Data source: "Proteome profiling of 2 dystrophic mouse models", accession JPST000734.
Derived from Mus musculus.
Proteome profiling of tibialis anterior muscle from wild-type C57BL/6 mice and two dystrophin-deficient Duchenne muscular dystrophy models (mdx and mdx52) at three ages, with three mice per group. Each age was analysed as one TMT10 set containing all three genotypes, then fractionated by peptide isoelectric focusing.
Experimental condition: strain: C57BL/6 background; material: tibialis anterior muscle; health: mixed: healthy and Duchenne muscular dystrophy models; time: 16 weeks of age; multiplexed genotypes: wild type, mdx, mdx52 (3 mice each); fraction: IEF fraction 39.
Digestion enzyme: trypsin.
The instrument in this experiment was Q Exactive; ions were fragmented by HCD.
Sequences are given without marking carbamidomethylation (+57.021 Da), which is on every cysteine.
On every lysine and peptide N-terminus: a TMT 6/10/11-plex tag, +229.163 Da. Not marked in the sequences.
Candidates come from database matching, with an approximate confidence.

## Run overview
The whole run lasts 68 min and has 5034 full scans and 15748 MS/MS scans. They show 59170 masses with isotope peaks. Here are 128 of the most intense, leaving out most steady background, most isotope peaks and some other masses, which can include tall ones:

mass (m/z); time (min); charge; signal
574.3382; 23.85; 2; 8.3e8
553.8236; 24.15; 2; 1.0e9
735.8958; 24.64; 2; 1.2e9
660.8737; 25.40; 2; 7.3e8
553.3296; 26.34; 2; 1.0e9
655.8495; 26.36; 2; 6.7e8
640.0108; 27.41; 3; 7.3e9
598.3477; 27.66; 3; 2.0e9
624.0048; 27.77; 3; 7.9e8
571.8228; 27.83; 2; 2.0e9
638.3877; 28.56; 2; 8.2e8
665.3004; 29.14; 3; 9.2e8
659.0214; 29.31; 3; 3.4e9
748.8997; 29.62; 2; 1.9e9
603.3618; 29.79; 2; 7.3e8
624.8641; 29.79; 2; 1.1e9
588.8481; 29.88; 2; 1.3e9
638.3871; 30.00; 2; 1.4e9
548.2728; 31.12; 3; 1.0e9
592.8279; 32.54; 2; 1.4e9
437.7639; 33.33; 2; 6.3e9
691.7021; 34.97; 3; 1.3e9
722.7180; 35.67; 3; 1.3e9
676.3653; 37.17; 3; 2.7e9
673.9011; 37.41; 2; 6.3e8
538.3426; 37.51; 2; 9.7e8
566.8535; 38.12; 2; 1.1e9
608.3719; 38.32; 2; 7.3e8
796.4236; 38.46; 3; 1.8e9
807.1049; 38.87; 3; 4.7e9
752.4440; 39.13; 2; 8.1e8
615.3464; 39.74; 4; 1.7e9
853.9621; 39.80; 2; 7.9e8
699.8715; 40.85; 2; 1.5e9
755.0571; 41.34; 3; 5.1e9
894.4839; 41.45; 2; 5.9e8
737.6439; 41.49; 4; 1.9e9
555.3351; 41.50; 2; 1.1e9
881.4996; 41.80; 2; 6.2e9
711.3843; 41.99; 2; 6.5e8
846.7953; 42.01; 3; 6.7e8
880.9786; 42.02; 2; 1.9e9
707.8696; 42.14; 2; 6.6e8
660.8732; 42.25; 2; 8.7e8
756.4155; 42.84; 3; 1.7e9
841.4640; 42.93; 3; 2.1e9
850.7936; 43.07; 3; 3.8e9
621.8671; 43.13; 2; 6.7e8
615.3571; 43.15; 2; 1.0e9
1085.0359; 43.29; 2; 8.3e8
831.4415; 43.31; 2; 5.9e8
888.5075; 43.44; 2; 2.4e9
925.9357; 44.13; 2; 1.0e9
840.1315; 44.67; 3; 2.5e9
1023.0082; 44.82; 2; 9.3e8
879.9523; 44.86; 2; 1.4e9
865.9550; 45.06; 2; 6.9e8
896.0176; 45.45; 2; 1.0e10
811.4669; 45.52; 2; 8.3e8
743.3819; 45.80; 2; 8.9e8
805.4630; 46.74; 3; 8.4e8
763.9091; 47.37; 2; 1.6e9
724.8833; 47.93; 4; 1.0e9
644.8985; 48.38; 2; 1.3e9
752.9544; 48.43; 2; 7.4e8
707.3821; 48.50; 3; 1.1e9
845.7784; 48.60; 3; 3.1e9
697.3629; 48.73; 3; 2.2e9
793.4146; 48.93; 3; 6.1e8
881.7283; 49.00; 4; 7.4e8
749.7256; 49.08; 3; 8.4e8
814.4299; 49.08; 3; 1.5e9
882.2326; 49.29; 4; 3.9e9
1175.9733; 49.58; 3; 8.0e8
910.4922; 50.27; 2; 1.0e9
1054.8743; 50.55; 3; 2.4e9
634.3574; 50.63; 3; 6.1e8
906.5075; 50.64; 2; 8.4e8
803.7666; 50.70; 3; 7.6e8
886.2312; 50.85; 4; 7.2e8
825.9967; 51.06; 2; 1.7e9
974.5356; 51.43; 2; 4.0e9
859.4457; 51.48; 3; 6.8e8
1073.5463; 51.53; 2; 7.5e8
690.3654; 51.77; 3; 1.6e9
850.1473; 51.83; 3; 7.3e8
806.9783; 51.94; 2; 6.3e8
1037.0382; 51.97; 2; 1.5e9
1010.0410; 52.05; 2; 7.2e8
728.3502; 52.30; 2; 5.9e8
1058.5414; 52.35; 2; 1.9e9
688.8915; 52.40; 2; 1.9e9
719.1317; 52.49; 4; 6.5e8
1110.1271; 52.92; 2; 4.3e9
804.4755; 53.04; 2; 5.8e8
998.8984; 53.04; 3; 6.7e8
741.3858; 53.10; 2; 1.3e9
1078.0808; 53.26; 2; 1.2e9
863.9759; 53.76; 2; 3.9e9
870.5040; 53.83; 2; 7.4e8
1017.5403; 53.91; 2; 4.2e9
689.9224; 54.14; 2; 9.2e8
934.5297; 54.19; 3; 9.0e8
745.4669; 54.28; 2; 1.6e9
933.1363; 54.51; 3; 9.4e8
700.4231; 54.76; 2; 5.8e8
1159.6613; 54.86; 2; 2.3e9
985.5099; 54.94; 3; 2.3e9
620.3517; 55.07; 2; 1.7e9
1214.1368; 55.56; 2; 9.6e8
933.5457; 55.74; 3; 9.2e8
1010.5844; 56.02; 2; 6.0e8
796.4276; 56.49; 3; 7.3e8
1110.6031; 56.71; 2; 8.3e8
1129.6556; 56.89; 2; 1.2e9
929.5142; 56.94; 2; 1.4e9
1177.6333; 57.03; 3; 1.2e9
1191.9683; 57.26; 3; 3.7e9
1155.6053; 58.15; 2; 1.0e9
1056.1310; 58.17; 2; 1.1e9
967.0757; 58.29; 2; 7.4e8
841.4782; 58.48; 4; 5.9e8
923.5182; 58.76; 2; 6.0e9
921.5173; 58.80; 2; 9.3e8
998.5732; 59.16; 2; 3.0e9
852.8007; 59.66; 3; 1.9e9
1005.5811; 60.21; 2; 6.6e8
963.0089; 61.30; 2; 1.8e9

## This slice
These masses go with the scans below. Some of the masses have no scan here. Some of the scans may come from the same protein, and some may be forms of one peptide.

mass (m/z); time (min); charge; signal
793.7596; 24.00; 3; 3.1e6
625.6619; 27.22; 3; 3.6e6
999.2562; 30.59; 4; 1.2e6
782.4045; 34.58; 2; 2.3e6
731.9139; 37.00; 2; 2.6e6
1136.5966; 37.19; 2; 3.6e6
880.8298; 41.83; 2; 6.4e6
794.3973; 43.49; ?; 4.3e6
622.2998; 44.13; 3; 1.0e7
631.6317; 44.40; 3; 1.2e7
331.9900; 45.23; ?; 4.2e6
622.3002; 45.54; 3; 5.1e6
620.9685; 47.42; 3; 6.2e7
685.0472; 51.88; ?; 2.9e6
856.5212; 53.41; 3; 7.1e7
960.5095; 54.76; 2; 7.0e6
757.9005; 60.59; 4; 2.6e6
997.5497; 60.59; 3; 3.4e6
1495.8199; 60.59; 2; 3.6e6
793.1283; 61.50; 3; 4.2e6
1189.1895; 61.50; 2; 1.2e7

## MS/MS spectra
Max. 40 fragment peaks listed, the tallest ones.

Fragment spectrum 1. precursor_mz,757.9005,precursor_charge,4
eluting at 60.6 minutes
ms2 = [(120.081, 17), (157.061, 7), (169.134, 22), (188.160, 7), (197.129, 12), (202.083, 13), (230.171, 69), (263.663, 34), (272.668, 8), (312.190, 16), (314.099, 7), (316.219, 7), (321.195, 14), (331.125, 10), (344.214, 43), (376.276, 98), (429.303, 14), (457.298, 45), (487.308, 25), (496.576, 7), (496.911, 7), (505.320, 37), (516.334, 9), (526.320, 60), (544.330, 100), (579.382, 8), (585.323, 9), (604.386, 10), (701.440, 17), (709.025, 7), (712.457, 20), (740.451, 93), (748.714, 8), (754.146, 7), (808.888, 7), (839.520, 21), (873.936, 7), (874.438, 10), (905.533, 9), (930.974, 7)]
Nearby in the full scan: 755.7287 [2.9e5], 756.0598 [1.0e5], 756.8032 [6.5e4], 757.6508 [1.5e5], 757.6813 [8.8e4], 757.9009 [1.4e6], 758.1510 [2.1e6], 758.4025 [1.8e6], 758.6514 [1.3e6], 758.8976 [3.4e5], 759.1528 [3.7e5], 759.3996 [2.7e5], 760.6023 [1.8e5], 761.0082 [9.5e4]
Peak annotations: 376.276 y1 +K; 505.320 y2 +E; 604.386 y3 +V; 701.440 y4 +P; 905.533 y6 +FG; 873.936 y13^2+; 344.214 b1 +N; 457.298 b2 +L; 544.330 b3 +S; 740.451 b5 +PV; 839.520 b6 +V; 487.308 y2-H2O; 526.320 b3-H2O; 316.219 a1; 429.303 a2; 516.334 a3; 712.457 a5; 169.134 int. PV-CO; 197.129 int. PV; 202.083 int. SN; 331.125 int. SNE; 120.081 F immonium; 230.171 cleaved tag; 874.438 y13^2+ iso1
Candidates, best first: {"NLSPVVSNELLEQAFSQFGPVEK + a calcium ion in place of two protons (+37.947 Da) (site open)": "90%"}

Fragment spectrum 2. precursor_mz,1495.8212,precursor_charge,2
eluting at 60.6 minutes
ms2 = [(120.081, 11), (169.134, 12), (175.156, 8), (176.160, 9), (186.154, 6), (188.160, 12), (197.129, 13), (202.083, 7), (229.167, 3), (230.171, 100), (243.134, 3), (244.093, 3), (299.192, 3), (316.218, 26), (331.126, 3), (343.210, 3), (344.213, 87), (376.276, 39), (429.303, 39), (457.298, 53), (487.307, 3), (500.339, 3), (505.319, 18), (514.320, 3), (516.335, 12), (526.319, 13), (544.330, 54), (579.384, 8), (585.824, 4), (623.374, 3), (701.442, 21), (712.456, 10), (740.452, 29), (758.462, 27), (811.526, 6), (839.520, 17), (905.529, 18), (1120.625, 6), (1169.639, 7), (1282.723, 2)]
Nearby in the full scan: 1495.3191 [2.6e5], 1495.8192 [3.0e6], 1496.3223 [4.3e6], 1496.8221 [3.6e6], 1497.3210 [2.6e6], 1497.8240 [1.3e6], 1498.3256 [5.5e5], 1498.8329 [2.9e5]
Relative to scan 1, this peptide measures about 37.95 Da lighter. The peaks in common include that scan's b2, b3, b5, b6, y1, y2, y4 and y6.
Peak annotations: 376.276 y1 +K; 505.319 y2 +E; 701.442 y4 +PV; 758.462 y5 +G; 905.529 y6 +F; 1120.625 y8 +SQ; 344.213 b1 +N; 457.298 b2 +L; 544.330 b3 +S; 740.452 b5 +PV; 839.520 b6 +V; 1169.639 b9 +SNE; 1282.723 b10 +L; 487.307 y2-H2O; 526.319 b3-H2O; 623.374 b4-H2O; 316.218 a1; 429.303 a2; 516.335 a3; 712.456 a5; 811.526 a6; 169.134 int. PV-CO; 197.129 int. PV; 202.083 int. SN; 243.134 int. EL; 244.093 int. NE; 331.126 int. SNE; 120.081 F immonium; 230.171 cleaved tag
Candidates, best first: {"NLSPVVSNELLEQAFSQFGPVEK": "99%"}

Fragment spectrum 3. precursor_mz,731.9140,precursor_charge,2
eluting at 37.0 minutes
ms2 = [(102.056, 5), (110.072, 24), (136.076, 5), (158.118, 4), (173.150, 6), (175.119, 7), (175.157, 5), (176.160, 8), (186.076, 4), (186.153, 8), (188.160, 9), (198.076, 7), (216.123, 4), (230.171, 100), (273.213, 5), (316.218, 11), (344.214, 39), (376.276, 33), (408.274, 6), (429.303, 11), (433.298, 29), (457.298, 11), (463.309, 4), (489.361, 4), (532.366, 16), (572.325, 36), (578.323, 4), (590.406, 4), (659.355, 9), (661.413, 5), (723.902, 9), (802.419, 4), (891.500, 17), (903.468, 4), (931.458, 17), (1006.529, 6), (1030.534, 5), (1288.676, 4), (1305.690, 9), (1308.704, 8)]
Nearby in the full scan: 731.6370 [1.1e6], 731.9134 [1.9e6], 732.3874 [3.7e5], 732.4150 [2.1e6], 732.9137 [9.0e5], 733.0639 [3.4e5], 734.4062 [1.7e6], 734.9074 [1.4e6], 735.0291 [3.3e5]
Peak annotations: 376.276 y1 +K; 433.298 y2 +G; 532.366 y3 +V; 661.413 y4 +E; 891.500 y6 +SE[+14.0157]; 1006.529 y7 +D; 344.214 b1 +N; 457.298 b2 +I; 572.325 b3 +D; 659.355 b4 +S; 802.419 b5 +E[+14.0157]; 931.458 b6 +E; 1030.534 b7 +V; 316.218 a1; 429.303 a2; 903.468 a6; 102.056 E immonium; 230.171 cleaved tag
Candidates, best first: {"NIDSE[+14.0157]EVGK": "90%"}

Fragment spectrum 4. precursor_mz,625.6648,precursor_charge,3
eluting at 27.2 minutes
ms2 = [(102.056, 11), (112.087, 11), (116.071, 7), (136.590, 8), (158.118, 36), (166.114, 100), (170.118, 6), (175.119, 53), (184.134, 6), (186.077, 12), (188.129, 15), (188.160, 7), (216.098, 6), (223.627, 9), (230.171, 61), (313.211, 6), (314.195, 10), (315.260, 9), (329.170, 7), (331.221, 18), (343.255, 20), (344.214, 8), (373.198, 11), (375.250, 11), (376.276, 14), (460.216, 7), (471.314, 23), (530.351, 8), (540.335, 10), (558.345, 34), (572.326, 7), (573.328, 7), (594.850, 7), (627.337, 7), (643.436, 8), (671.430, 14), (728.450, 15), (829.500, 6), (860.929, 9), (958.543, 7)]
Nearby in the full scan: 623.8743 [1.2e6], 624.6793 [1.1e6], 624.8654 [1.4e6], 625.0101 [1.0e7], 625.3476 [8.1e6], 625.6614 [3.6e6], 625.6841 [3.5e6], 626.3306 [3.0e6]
Peak annotations: 175.119 y1 +R; 331.221 y2 +R; 166.114 y2^2+; 223.627 y3^2+ +N[+0.9840]; 460.216 y7^2+; 343.255 b1 +L; 558.345 b3 +SQ; 671.430 b4 +I; 728.450 b5 +G; 313.211 y2-H2O; 314.195 y2-NH3; 540.335 b3-H2O; 315.260 a1; 530.351 a3; 643.436 a4; 216.098 int. SQ; 102.056 E immonium; 112.087 R-NH3 immonium; 230.171 cleaved tag
Candidates, best first: {"LSQIGVENTEEN[+0.9840]RR": "98%"}

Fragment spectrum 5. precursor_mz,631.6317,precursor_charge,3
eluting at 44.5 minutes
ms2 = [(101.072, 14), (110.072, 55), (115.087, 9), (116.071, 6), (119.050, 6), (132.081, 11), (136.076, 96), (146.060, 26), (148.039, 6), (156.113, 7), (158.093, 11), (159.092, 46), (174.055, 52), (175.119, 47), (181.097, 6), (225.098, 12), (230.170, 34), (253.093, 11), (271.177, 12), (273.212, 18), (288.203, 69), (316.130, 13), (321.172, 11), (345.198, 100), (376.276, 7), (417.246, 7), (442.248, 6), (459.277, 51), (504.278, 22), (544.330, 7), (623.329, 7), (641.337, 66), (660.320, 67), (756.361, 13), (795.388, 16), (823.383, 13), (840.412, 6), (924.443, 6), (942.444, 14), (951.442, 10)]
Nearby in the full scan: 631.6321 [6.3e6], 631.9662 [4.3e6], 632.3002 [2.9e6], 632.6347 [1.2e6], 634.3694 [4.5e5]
Peak annotations: 175.119 y1 +R; 288.203 y2 +L; 417.246 y3 +E; 504.278 y4 +S; 641.337 y5 +H; 321.172 y5^2+; 756.361 y6 +D; 942.444 y7 +W; 345.198 b1 +D; 442.248 b2 +P; 660.320 b3 +W[+31.9898]; 823.383 b4 +Y; 951.442 b5 +Q; 158.093 y1-NH3; 271.177 y2-NH3; 623.329 y5-H2O; 795.388 a4; 225.098 int. HS; 253.093 int. DH; 316.130 int. PW[+31.9898]; 101.072 Q immonium; 110.072 H immonium; 136.076 Y immonium; 159.092 W immonium; 230.170 cleaved tag
Candidates, best first: {"DPW[+31.9898]YQWDHSELR": "90%"}

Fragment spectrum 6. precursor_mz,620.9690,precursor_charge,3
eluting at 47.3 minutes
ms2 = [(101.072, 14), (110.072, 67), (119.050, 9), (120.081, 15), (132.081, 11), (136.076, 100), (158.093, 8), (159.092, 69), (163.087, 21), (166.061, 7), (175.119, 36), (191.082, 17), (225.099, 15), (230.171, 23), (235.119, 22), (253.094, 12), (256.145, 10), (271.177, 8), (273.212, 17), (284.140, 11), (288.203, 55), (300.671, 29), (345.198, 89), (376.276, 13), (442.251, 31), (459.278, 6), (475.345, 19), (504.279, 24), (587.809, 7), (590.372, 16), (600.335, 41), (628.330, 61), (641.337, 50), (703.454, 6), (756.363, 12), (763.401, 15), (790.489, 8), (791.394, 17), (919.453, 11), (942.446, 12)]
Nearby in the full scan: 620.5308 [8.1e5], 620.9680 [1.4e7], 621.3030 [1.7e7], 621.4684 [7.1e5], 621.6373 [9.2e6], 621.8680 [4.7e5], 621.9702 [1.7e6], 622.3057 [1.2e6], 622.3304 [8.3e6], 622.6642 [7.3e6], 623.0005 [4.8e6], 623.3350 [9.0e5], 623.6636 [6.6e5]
Compared with scan 5, this peptide measures about 31.99 Da lighter. The peaks in common include scan 5's b1, b2, y1, y2, y4, y5, y6 and y7. Shifted by that mass: scan 5's b3 to 628.330, b4 to 791.394, b5 to 919.453.
Peak annotations: 175.119 y1 +R; 288.203 y2 +L; 504.279 y4 +SE; 641.337 y5 +H; 756.363 y6 +D; 942.446 y7 +W; 345.198 b1 +D; 442.251 b2 +P; 628.330 b3 +W; 791.394 b4 +Y; 919.453 b5 +Q; 158.093 y1-NH3; 271.177 y2-NH3; 600.335 a3; 763.401 a4; 225.099 int. HS; 253.094 int. DH; 256.145 int. PW-CO; 284.140 int. PW; 101.072 Q immonium; 110.072 H immonium; 136.076 Y immonium; 159.092 W immonium; 230.171 cleaved tag
Candidates, best first: {"DPWYQWDHSELR": "99%"}

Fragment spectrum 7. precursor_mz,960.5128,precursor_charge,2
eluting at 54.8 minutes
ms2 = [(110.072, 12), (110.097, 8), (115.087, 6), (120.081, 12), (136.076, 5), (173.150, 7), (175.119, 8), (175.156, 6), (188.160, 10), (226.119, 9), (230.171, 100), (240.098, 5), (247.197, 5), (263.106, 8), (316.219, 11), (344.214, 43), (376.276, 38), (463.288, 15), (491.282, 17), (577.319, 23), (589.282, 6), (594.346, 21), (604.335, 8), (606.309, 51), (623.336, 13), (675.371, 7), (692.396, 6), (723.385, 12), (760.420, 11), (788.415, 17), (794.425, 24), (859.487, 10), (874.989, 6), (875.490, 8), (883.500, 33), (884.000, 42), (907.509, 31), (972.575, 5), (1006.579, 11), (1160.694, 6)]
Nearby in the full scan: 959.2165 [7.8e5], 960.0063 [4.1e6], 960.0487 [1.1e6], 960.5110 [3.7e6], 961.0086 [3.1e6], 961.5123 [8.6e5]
Peak annotations: no assignments
Candidates, best first: not identified

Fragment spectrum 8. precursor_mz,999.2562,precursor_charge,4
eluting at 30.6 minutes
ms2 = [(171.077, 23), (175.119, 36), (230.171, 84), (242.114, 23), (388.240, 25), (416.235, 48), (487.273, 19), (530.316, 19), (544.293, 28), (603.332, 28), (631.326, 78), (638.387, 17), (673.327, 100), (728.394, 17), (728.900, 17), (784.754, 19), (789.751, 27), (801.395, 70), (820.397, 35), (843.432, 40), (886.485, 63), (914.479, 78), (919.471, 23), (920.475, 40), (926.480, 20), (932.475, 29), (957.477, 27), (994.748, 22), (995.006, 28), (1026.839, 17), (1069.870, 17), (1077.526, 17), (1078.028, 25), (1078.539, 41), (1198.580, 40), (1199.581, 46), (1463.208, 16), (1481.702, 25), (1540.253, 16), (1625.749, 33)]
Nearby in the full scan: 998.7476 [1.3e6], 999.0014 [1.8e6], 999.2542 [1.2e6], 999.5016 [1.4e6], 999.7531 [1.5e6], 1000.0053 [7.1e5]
Peak annotations: 175.119 y1 +R; 673.327 y7; 843.432 y9 +GL; 957.477 y10 +N; 1198.580 y13 +P[+15.9949]GA; 1481.702 y16 +PGE; 1625.749 y18 +GS; 1078.028 y21^2+ +GKD; 416.235 b2 +GE; 487.273 b3 +A; 544.293 b4 +G; 631.326 b5 +S; 801.395 b7 +P[+15.9949]G; 914.479 b8 +I; 920.475 b15^2+; 388.240 a2; 603.332 a5; 886.485 a8; 994.748 p-H2O^4+; 995.006 p-NH3^4+; 171.077 int. P[+15.9949]G; 242.114 int. GSP; 530.316 int. DGK; 230.171 cleaved tag; 1078.539 y21^2+ iso1; 1199.581 y13 iso1
Candidates, best first: {"GEAGSP[+15.9949]GIP[+15.9949]GPKGEDGKDGSPGEP[+15.9949]GANGLP[+15.9949]GAAGER": "35%", "another sequence or form": "65%"}

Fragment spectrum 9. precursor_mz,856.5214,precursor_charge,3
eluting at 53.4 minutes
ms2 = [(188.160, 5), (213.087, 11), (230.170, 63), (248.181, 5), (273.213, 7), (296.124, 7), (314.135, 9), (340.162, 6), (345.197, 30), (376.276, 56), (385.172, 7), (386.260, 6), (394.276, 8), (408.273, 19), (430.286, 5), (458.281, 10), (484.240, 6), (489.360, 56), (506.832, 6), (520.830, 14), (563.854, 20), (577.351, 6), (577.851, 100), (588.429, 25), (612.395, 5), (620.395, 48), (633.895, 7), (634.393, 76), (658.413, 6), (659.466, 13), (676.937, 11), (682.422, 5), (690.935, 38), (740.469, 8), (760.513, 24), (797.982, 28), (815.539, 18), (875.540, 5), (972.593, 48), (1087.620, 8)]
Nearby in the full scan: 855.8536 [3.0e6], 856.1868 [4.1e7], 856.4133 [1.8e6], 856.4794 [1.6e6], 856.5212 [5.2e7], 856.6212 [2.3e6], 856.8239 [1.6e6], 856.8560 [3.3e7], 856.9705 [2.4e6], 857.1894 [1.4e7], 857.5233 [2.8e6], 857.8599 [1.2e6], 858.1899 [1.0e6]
Peak annotations: 376.276 y1 +K; 489.360 y2 +L; 588.429 y3 +V; 659.466 y4 +A; 760.513 y5 +T; 875.540 y6 +D; 972.593 y7 +P; 1087.620 y8 +D; 345.197 b1 +D; 458.281 b2 +I; 815.539 b3 +K; 408.273 b3^2+; 520.830 b5^2+ +PQ; 577.851 b6^2+ +N; 634.393 b7^2+ +L; 690.935 b8^2+ +L; 740.469 b9^2+ +V; 797.982 b10^2+ +D; 682.422 b8-NH3^2+; 430.286 a2; 213.087 int. DP; 296.124 int. PDT-H2O; 314.135 int. PDT; 340.162 int. PQN; 385.172 int. PDTA; 484.240 int. PDTAV; 230.170 cleaved tag
Candidates, best first: {"DIKPQNLLVDPDTAVLK via the M+1 peak": "90%"}

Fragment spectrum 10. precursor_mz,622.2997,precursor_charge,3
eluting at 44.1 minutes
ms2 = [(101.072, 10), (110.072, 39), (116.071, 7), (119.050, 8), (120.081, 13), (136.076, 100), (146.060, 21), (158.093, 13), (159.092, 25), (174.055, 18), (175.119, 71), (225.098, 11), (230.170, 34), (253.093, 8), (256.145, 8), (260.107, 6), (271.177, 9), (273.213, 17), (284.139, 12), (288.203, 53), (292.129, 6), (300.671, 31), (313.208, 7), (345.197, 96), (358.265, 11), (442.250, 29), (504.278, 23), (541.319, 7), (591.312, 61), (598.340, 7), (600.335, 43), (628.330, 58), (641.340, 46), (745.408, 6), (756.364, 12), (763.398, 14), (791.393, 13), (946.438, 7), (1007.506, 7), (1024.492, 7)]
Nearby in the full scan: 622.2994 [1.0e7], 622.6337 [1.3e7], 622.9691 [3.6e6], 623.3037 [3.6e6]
Relative to scan 6, this peptide measures about 3.99 Da heavier. The peaks in common include scan 6's b2, b3, b4, y1, y2, y4, y5 and y6. Shifted by that mass: scan 6's y7 to 946.438.
Peak annotations: 175.119 y1 +R; 288.203 y2 +L; 504.278 y4 +SE; 641.340 y5 +H; 756.364 y6 +D; 946.438 y7 +W[+3.9949]; 345.197 b1 +D; 442.250 b2 +P; 628.330 b3 +W; 791.393 b4 +Y; 158.093 y1-NH3; 271.177 y2-NH3; 600.335 a3; 763.398 a4; 225.098 int. HS; 253.093 int. DH; 256.145 int. PW-CO; 284.139 int. PW; 292.129 int. YQ; 101.072 Q immonium; 110.072 H immonium; 136.076 Y immonium; 159.092 W immonium; 230.170 cleaved tag
Candidates, best first: {"DPWYQW[+3.9949]DHSELR": "90%"}

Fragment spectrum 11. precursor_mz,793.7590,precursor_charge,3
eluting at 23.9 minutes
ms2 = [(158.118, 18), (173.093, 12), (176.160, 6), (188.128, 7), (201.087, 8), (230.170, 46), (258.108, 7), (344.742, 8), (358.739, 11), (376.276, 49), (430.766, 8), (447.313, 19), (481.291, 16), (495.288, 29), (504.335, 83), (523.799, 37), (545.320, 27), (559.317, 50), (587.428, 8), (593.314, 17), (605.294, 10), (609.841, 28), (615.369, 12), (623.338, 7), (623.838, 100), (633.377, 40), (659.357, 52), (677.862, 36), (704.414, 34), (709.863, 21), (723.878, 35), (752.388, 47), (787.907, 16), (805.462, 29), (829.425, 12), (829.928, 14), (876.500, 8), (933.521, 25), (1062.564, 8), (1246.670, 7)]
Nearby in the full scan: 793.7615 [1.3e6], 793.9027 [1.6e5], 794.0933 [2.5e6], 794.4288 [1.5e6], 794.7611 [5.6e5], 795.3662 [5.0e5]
Peak annotations: 376.276 y1 +K; 447.313 y2 +A; 504.335 y3 +G; 633.377 y4 +E; 704.414 y5 +A; 805.462 y6 +T; 876.500 y7 +A; 933.521 y8 +G; 1062.564 y9 +E; 587.428 b1 +K; 358.739 b2^2+ +E; 430.766 b4^2+ +SG; 495.288 b5^2+ +E; 523.799 b6^2+ +G; 559.317 b7^2+ +A; 1246.670 b8 +E; 623.838 b8^2+; 659.357 b9^2+ +A; 723.878 b10^2+ +E; 752.388 b11^2+ +G; 787.907 b12^2+ +A; 615.369 y4-H2O; 829.425 b13-H2O^2+; 173.093 int. AT; 201.087 int. AE; 258.108 int. EGA; 230.170 cleaved tag; 829.928 b13-H2O^2+ iso1
Candidates, best first: {"KESGEGAEAEGATAEGAK": "99%"}

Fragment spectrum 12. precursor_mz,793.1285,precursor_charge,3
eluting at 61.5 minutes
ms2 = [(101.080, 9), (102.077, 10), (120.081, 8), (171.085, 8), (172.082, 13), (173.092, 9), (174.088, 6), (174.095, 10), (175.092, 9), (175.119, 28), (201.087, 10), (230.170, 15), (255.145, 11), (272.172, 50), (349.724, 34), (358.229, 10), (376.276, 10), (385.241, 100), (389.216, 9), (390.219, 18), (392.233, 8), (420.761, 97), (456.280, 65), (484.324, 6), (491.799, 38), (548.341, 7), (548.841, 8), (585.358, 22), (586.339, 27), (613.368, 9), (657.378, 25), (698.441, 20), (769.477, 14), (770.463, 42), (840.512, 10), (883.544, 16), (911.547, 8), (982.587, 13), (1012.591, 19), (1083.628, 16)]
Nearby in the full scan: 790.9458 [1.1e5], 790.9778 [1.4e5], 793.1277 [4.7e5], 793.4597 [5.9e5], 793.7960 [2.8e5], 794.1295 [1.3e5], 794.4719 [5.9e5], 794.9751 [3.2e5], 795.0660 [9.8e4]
Peak annotations: 175.119 y1 +R; 272.172 y2 +P; 484.324 y4 +VL; 613.368 y5 +E; 358.229 b1 +Q; 585.358 b4 +AGV; 698.441 b5 +L; 769.477 b6 +A; 840.512 b7 +A; 911.547 b8 +A; 982.587 b9 +A; 255.145 y2-NH3; 230.170 cleaved tag
Candidates, best first: {"QAGVLAAAALVGLAEAEEVLPR": "99%"}

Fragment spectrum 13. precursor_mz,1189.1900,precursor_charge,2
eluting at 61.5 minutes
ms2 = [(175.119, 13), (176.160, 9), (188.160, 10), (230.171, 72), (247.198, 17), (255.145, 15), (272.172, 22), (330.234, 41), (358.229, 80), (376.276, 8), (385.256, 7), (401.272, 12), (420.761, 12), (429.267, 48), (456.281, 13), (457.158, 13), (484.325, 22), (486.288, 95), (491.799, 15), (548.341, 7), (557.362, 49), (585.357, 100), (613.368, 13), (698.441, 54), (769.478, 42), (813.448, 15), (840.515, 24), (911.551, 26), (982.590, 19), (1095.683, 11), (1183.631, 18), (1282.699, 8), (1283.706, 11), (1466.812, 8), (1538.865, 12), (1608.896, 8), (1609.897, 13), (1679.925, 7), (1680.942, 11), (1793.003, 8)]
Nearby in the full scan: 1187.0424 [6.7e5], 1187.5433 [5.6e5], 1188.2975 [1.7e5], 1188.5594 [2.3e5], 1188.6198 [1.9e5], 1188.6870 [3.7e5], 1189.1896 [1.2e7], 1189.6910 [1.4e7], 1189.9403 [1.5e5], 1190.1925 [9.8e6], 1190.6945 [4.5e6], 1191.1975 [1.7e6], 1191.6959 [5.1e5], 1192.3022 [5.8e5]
Same neutral mass as scan 12, at another charge and at about the same time. Recurring here: scan 12's b6, b7, b8, b9, y1, y2, y4 and y5.
Peak annotations: 175.119 y1 +R; 272.172 y2 +P; 385.256 y3 +L; 484.325 y4 +V; 613.368 y5 +E; 813.448 y7 +AE; 1183.631 y11; 1282.699 y12 +V; 1466.812 y14 +AL; 1608.896 y16 +AA; 1679.925 y17 +A; 358.229 b1 +Q; 429.267 b2 +A; 486.288 b3 +G; 585.357 b4 +V; 698.441 b5 +L; 769.478 b6 +A; 840.515 b7 +A; 911.551 b8 +A; 982.590 b9 +A; 1095.683 b10 +L; 255.145 y2-NH3; 330.234 a1; 401.272 a2; 557.362 a4; 230.171 cleaved tag; 1283.706 y12 iso1; 1609.897 y16 iso1; 1680.942 y17 iso1
Candidates, best first: {"QAGVLAAAALVGLAEAEEVLPR": "99%"}

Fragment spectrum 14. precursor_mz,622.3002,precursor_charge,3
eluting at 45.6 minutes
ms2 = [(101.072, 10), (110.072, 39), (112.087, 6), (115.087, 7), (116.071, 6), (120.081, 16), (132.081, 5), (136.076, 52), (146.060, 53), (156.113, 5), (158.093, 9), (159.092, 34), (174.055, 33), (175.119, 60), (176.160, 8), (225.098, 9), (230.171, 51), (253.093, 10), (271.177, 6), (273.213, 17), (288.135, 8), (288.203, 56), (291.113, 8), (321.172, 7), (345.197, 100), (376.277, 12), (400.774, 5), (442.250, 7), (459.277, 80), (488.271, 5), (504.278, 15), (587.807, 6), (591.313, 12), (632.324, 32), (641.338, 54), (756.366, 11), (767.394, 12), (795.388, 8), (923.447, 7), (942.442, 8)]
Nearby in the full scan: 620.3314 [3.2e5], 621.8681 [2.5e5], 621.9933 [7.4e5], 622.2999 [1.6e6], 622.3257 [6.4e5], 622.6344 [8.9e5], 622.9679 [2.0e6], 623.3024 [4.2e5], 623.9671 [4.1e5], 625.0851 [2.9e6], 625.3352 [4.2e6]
Same precursor as scan 10. A modification may sit on another residue here, which would move the fragments between the two sites. Shared peaks include scan 10's b1, b2, y1, y2, y4, y5 and y6.
Peak annotations: 175.119 y1 +R; 288.203 y2 +L; 504.278 y4 +SE; 641.338 y5 +H; 321.172 y5^2+; 756.366 y6 +D; 942.442 y7 +W; 345.197 b1 +D; 442.250 b2 +P; 632.324 b3 +W[+3.9949]; 795.388 b4 +Y; 923.447 b5 +Q; 158.093 y1-NH3; 271.177 y2-NH3; 767.394 a4; 225.098 int. HS; 253.093 int. DH; 288.135 int. PW[+3.9949]; 101.072 Q immonium; 110.072 H immonium; 112.087 R-NH3 immonium; 136.076 Y immonium; 159.092 W immonium; 230.171 cleaved tag
Candidates, best first: {"DPW[+3.9949]YQWDHSELR": "90%"}

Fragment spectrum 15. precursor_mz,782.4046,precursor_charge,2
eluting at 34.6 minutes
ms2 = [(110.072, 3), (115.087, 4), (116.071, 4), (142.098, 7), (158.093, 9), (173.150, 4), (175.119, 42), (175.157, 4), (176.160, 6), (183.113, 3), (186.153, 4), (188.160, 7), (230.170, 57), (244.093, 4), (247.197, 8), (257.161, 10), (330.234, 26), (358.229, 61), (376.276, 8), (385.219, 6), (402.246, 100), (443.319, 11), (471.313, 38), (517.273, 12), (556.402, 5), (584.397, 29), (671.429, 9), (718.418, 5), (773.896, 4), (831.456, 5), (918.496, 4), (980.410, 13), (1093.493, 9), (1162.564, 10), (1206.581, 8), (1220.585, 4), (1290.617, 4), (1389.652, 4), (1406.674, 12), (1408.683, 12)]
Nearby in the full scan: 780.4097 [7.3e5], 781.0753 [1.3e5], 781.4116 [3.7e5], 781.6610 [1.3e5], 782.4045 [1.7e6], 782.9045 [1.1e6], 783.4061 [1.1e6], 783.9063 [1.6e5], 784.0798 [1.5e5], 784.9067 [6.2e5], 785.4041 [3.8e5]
Peak annotations: 175.119 y1 +R; 402.246 y4 +GAV; 517.273 y5 +D; 980.410 y9; 1093.493 y10 +I; 1206.581 y11 +L; 358.229 b1 +Q; 471.313 b2 +L; 584.397 b3 +I; 671.429 b4 +S; 831.456 b5 +C; 918.496 b6 +S; 1162.564 b8 +ED; 1290.617 b10 +GA; 158.093 y1-NH3; 257.161 y2-NH3; 385.219 y4-NH3; 330.234 a1; 443.319 a2; 556.402 a3; 773.896 p-NH3^2+; 244.093 int. DGA; 230.170 cleaved tag
Candidates, best first: {"QLISCSEDGAVR": "99%"}

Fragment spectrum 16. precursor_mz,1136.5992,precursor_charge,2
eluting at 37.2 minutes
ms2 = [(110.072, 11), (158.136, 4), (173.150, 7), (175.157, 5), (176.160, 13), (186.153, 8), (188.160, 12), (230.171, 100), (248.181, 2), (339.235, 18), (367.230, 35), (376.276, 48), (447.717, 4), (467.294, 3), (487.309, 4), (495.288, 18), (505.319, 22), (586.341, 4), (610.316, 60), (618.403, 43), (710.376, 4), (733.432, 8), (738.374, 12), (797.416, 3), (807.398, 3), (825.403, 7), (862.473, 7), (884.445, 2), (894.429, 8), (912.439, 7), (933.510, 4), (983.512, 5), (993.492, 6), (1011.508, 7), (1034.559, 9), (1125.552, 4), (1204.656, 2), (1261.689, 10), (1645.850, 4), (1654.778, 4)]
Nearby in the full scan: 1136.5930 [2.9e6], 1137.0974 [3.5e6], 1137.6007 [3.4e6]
Peak annotations: 376.276 y1 +K; 505.319 y2 +E; 618.403 y3 +I; 733.432 y4 +D; 862.473 y5 +E; 933.510 y6 +A; 1034.559 y7 +T; 1204.656 y9 +GL; 1261.689 y10 +G; 367.230 b1 +H; 495.288 b2 +Q; 610.316 b3 +D; 738.374 b4 +Q; 825.403 b5 +S; 912.439 b6 +S; 1011.508 b7 +V; 1125.552 b9 +GG; 1654.778 b14; 884.445 b15^2+ +I; 487.309 y2-H2O; 1645.850 y14-NH3; 807.398 b5-H2O; 894.429 b6-H2O; 993.492 b7-H2O; 339.235 a1; 467.294 a2; 710.376 a4; 797.416 a5; 983.512 a7; 110.072 H immonium; 230.171 cleaved tag
Candidates, best first: {"HQDQSSVGGLTAEDIEK": "99%"}

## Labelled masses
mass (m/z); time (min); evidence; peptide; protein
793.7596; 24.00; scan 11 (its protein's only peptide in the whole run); KESGEGAEAEGATAEGAK; Marcks (rests on one peptide)
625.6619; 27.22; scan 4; LSQIGVENTEEN[+0.9840]RR; Aldoc
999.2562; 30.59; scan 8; GEAGSP[+15.9949]GIP[+15.9949]GPKGEDGKDGSPGEP[+15.9949]GANGLP[+15.9949]GAAGER (only a guess); Col3a1, if the peptide is right
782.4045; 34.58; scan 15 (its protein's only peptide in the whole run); QLISCSEDGAVR; Wdr41 (rests on one peptide)
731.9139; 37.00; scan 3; NIDSE[+14.0157]EVGK; Col6a3
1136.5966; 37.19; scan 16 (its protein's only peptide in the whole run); HQDQSSVGGLTAEDIEK; Coq8a (rests on one peptide)
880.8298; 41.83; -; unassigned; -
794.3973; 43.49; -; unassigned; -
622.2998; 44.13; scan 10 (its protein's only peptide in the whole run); DPWYQW[+3.9949]DHSELR; Ndufb8 (rests on one peptide)
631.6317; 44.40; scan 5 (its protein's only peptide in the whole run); DPW[+31.9898]YQWDHSELR; Ndufb8 (rests on one peptide)
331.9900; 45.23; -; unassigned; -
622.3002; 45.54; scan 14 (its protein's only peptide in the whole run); DPW[+3.9949]YQWDHSELR; Ndufb8 (rests on one peptide)
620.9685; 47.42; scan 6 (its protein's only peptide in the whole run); DPWYQWDHSELR; Ndufb8 (rests on one peptide)
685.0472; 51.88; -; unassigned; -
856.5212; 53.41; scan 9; DIKPQNLLVDPDTAVLK via the M+1 peak; -
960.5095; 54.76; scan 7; unassigned; -
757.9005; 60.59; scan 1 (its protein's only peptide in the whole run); NLSPVVSNELLEQAFSQFGPVEK + a calcium ion in place of two protons (+37.947 Da) (site open); Pspc1 (rests on one peptide)
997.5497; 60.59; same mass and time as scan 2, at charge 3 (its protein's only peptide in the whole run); NLSPVVSNELLEQAFSQFGPVEK; Pspc1 (rests on one peptide)
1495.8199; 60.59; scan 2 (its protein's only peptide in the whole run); NLSPVVSNELLEQAFSQFGPVEK; Pspc1 (rests on one peptide)
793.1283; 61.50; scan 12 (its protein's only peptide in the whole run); QAGVLAAAALVGLAEAEEVLPR; Tha1 (rests on one peptide)
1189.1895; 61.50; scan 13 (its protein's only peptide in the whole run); QAGVLAAAALVGLAEAEEVLPR; Tha1 (rests on one peptide)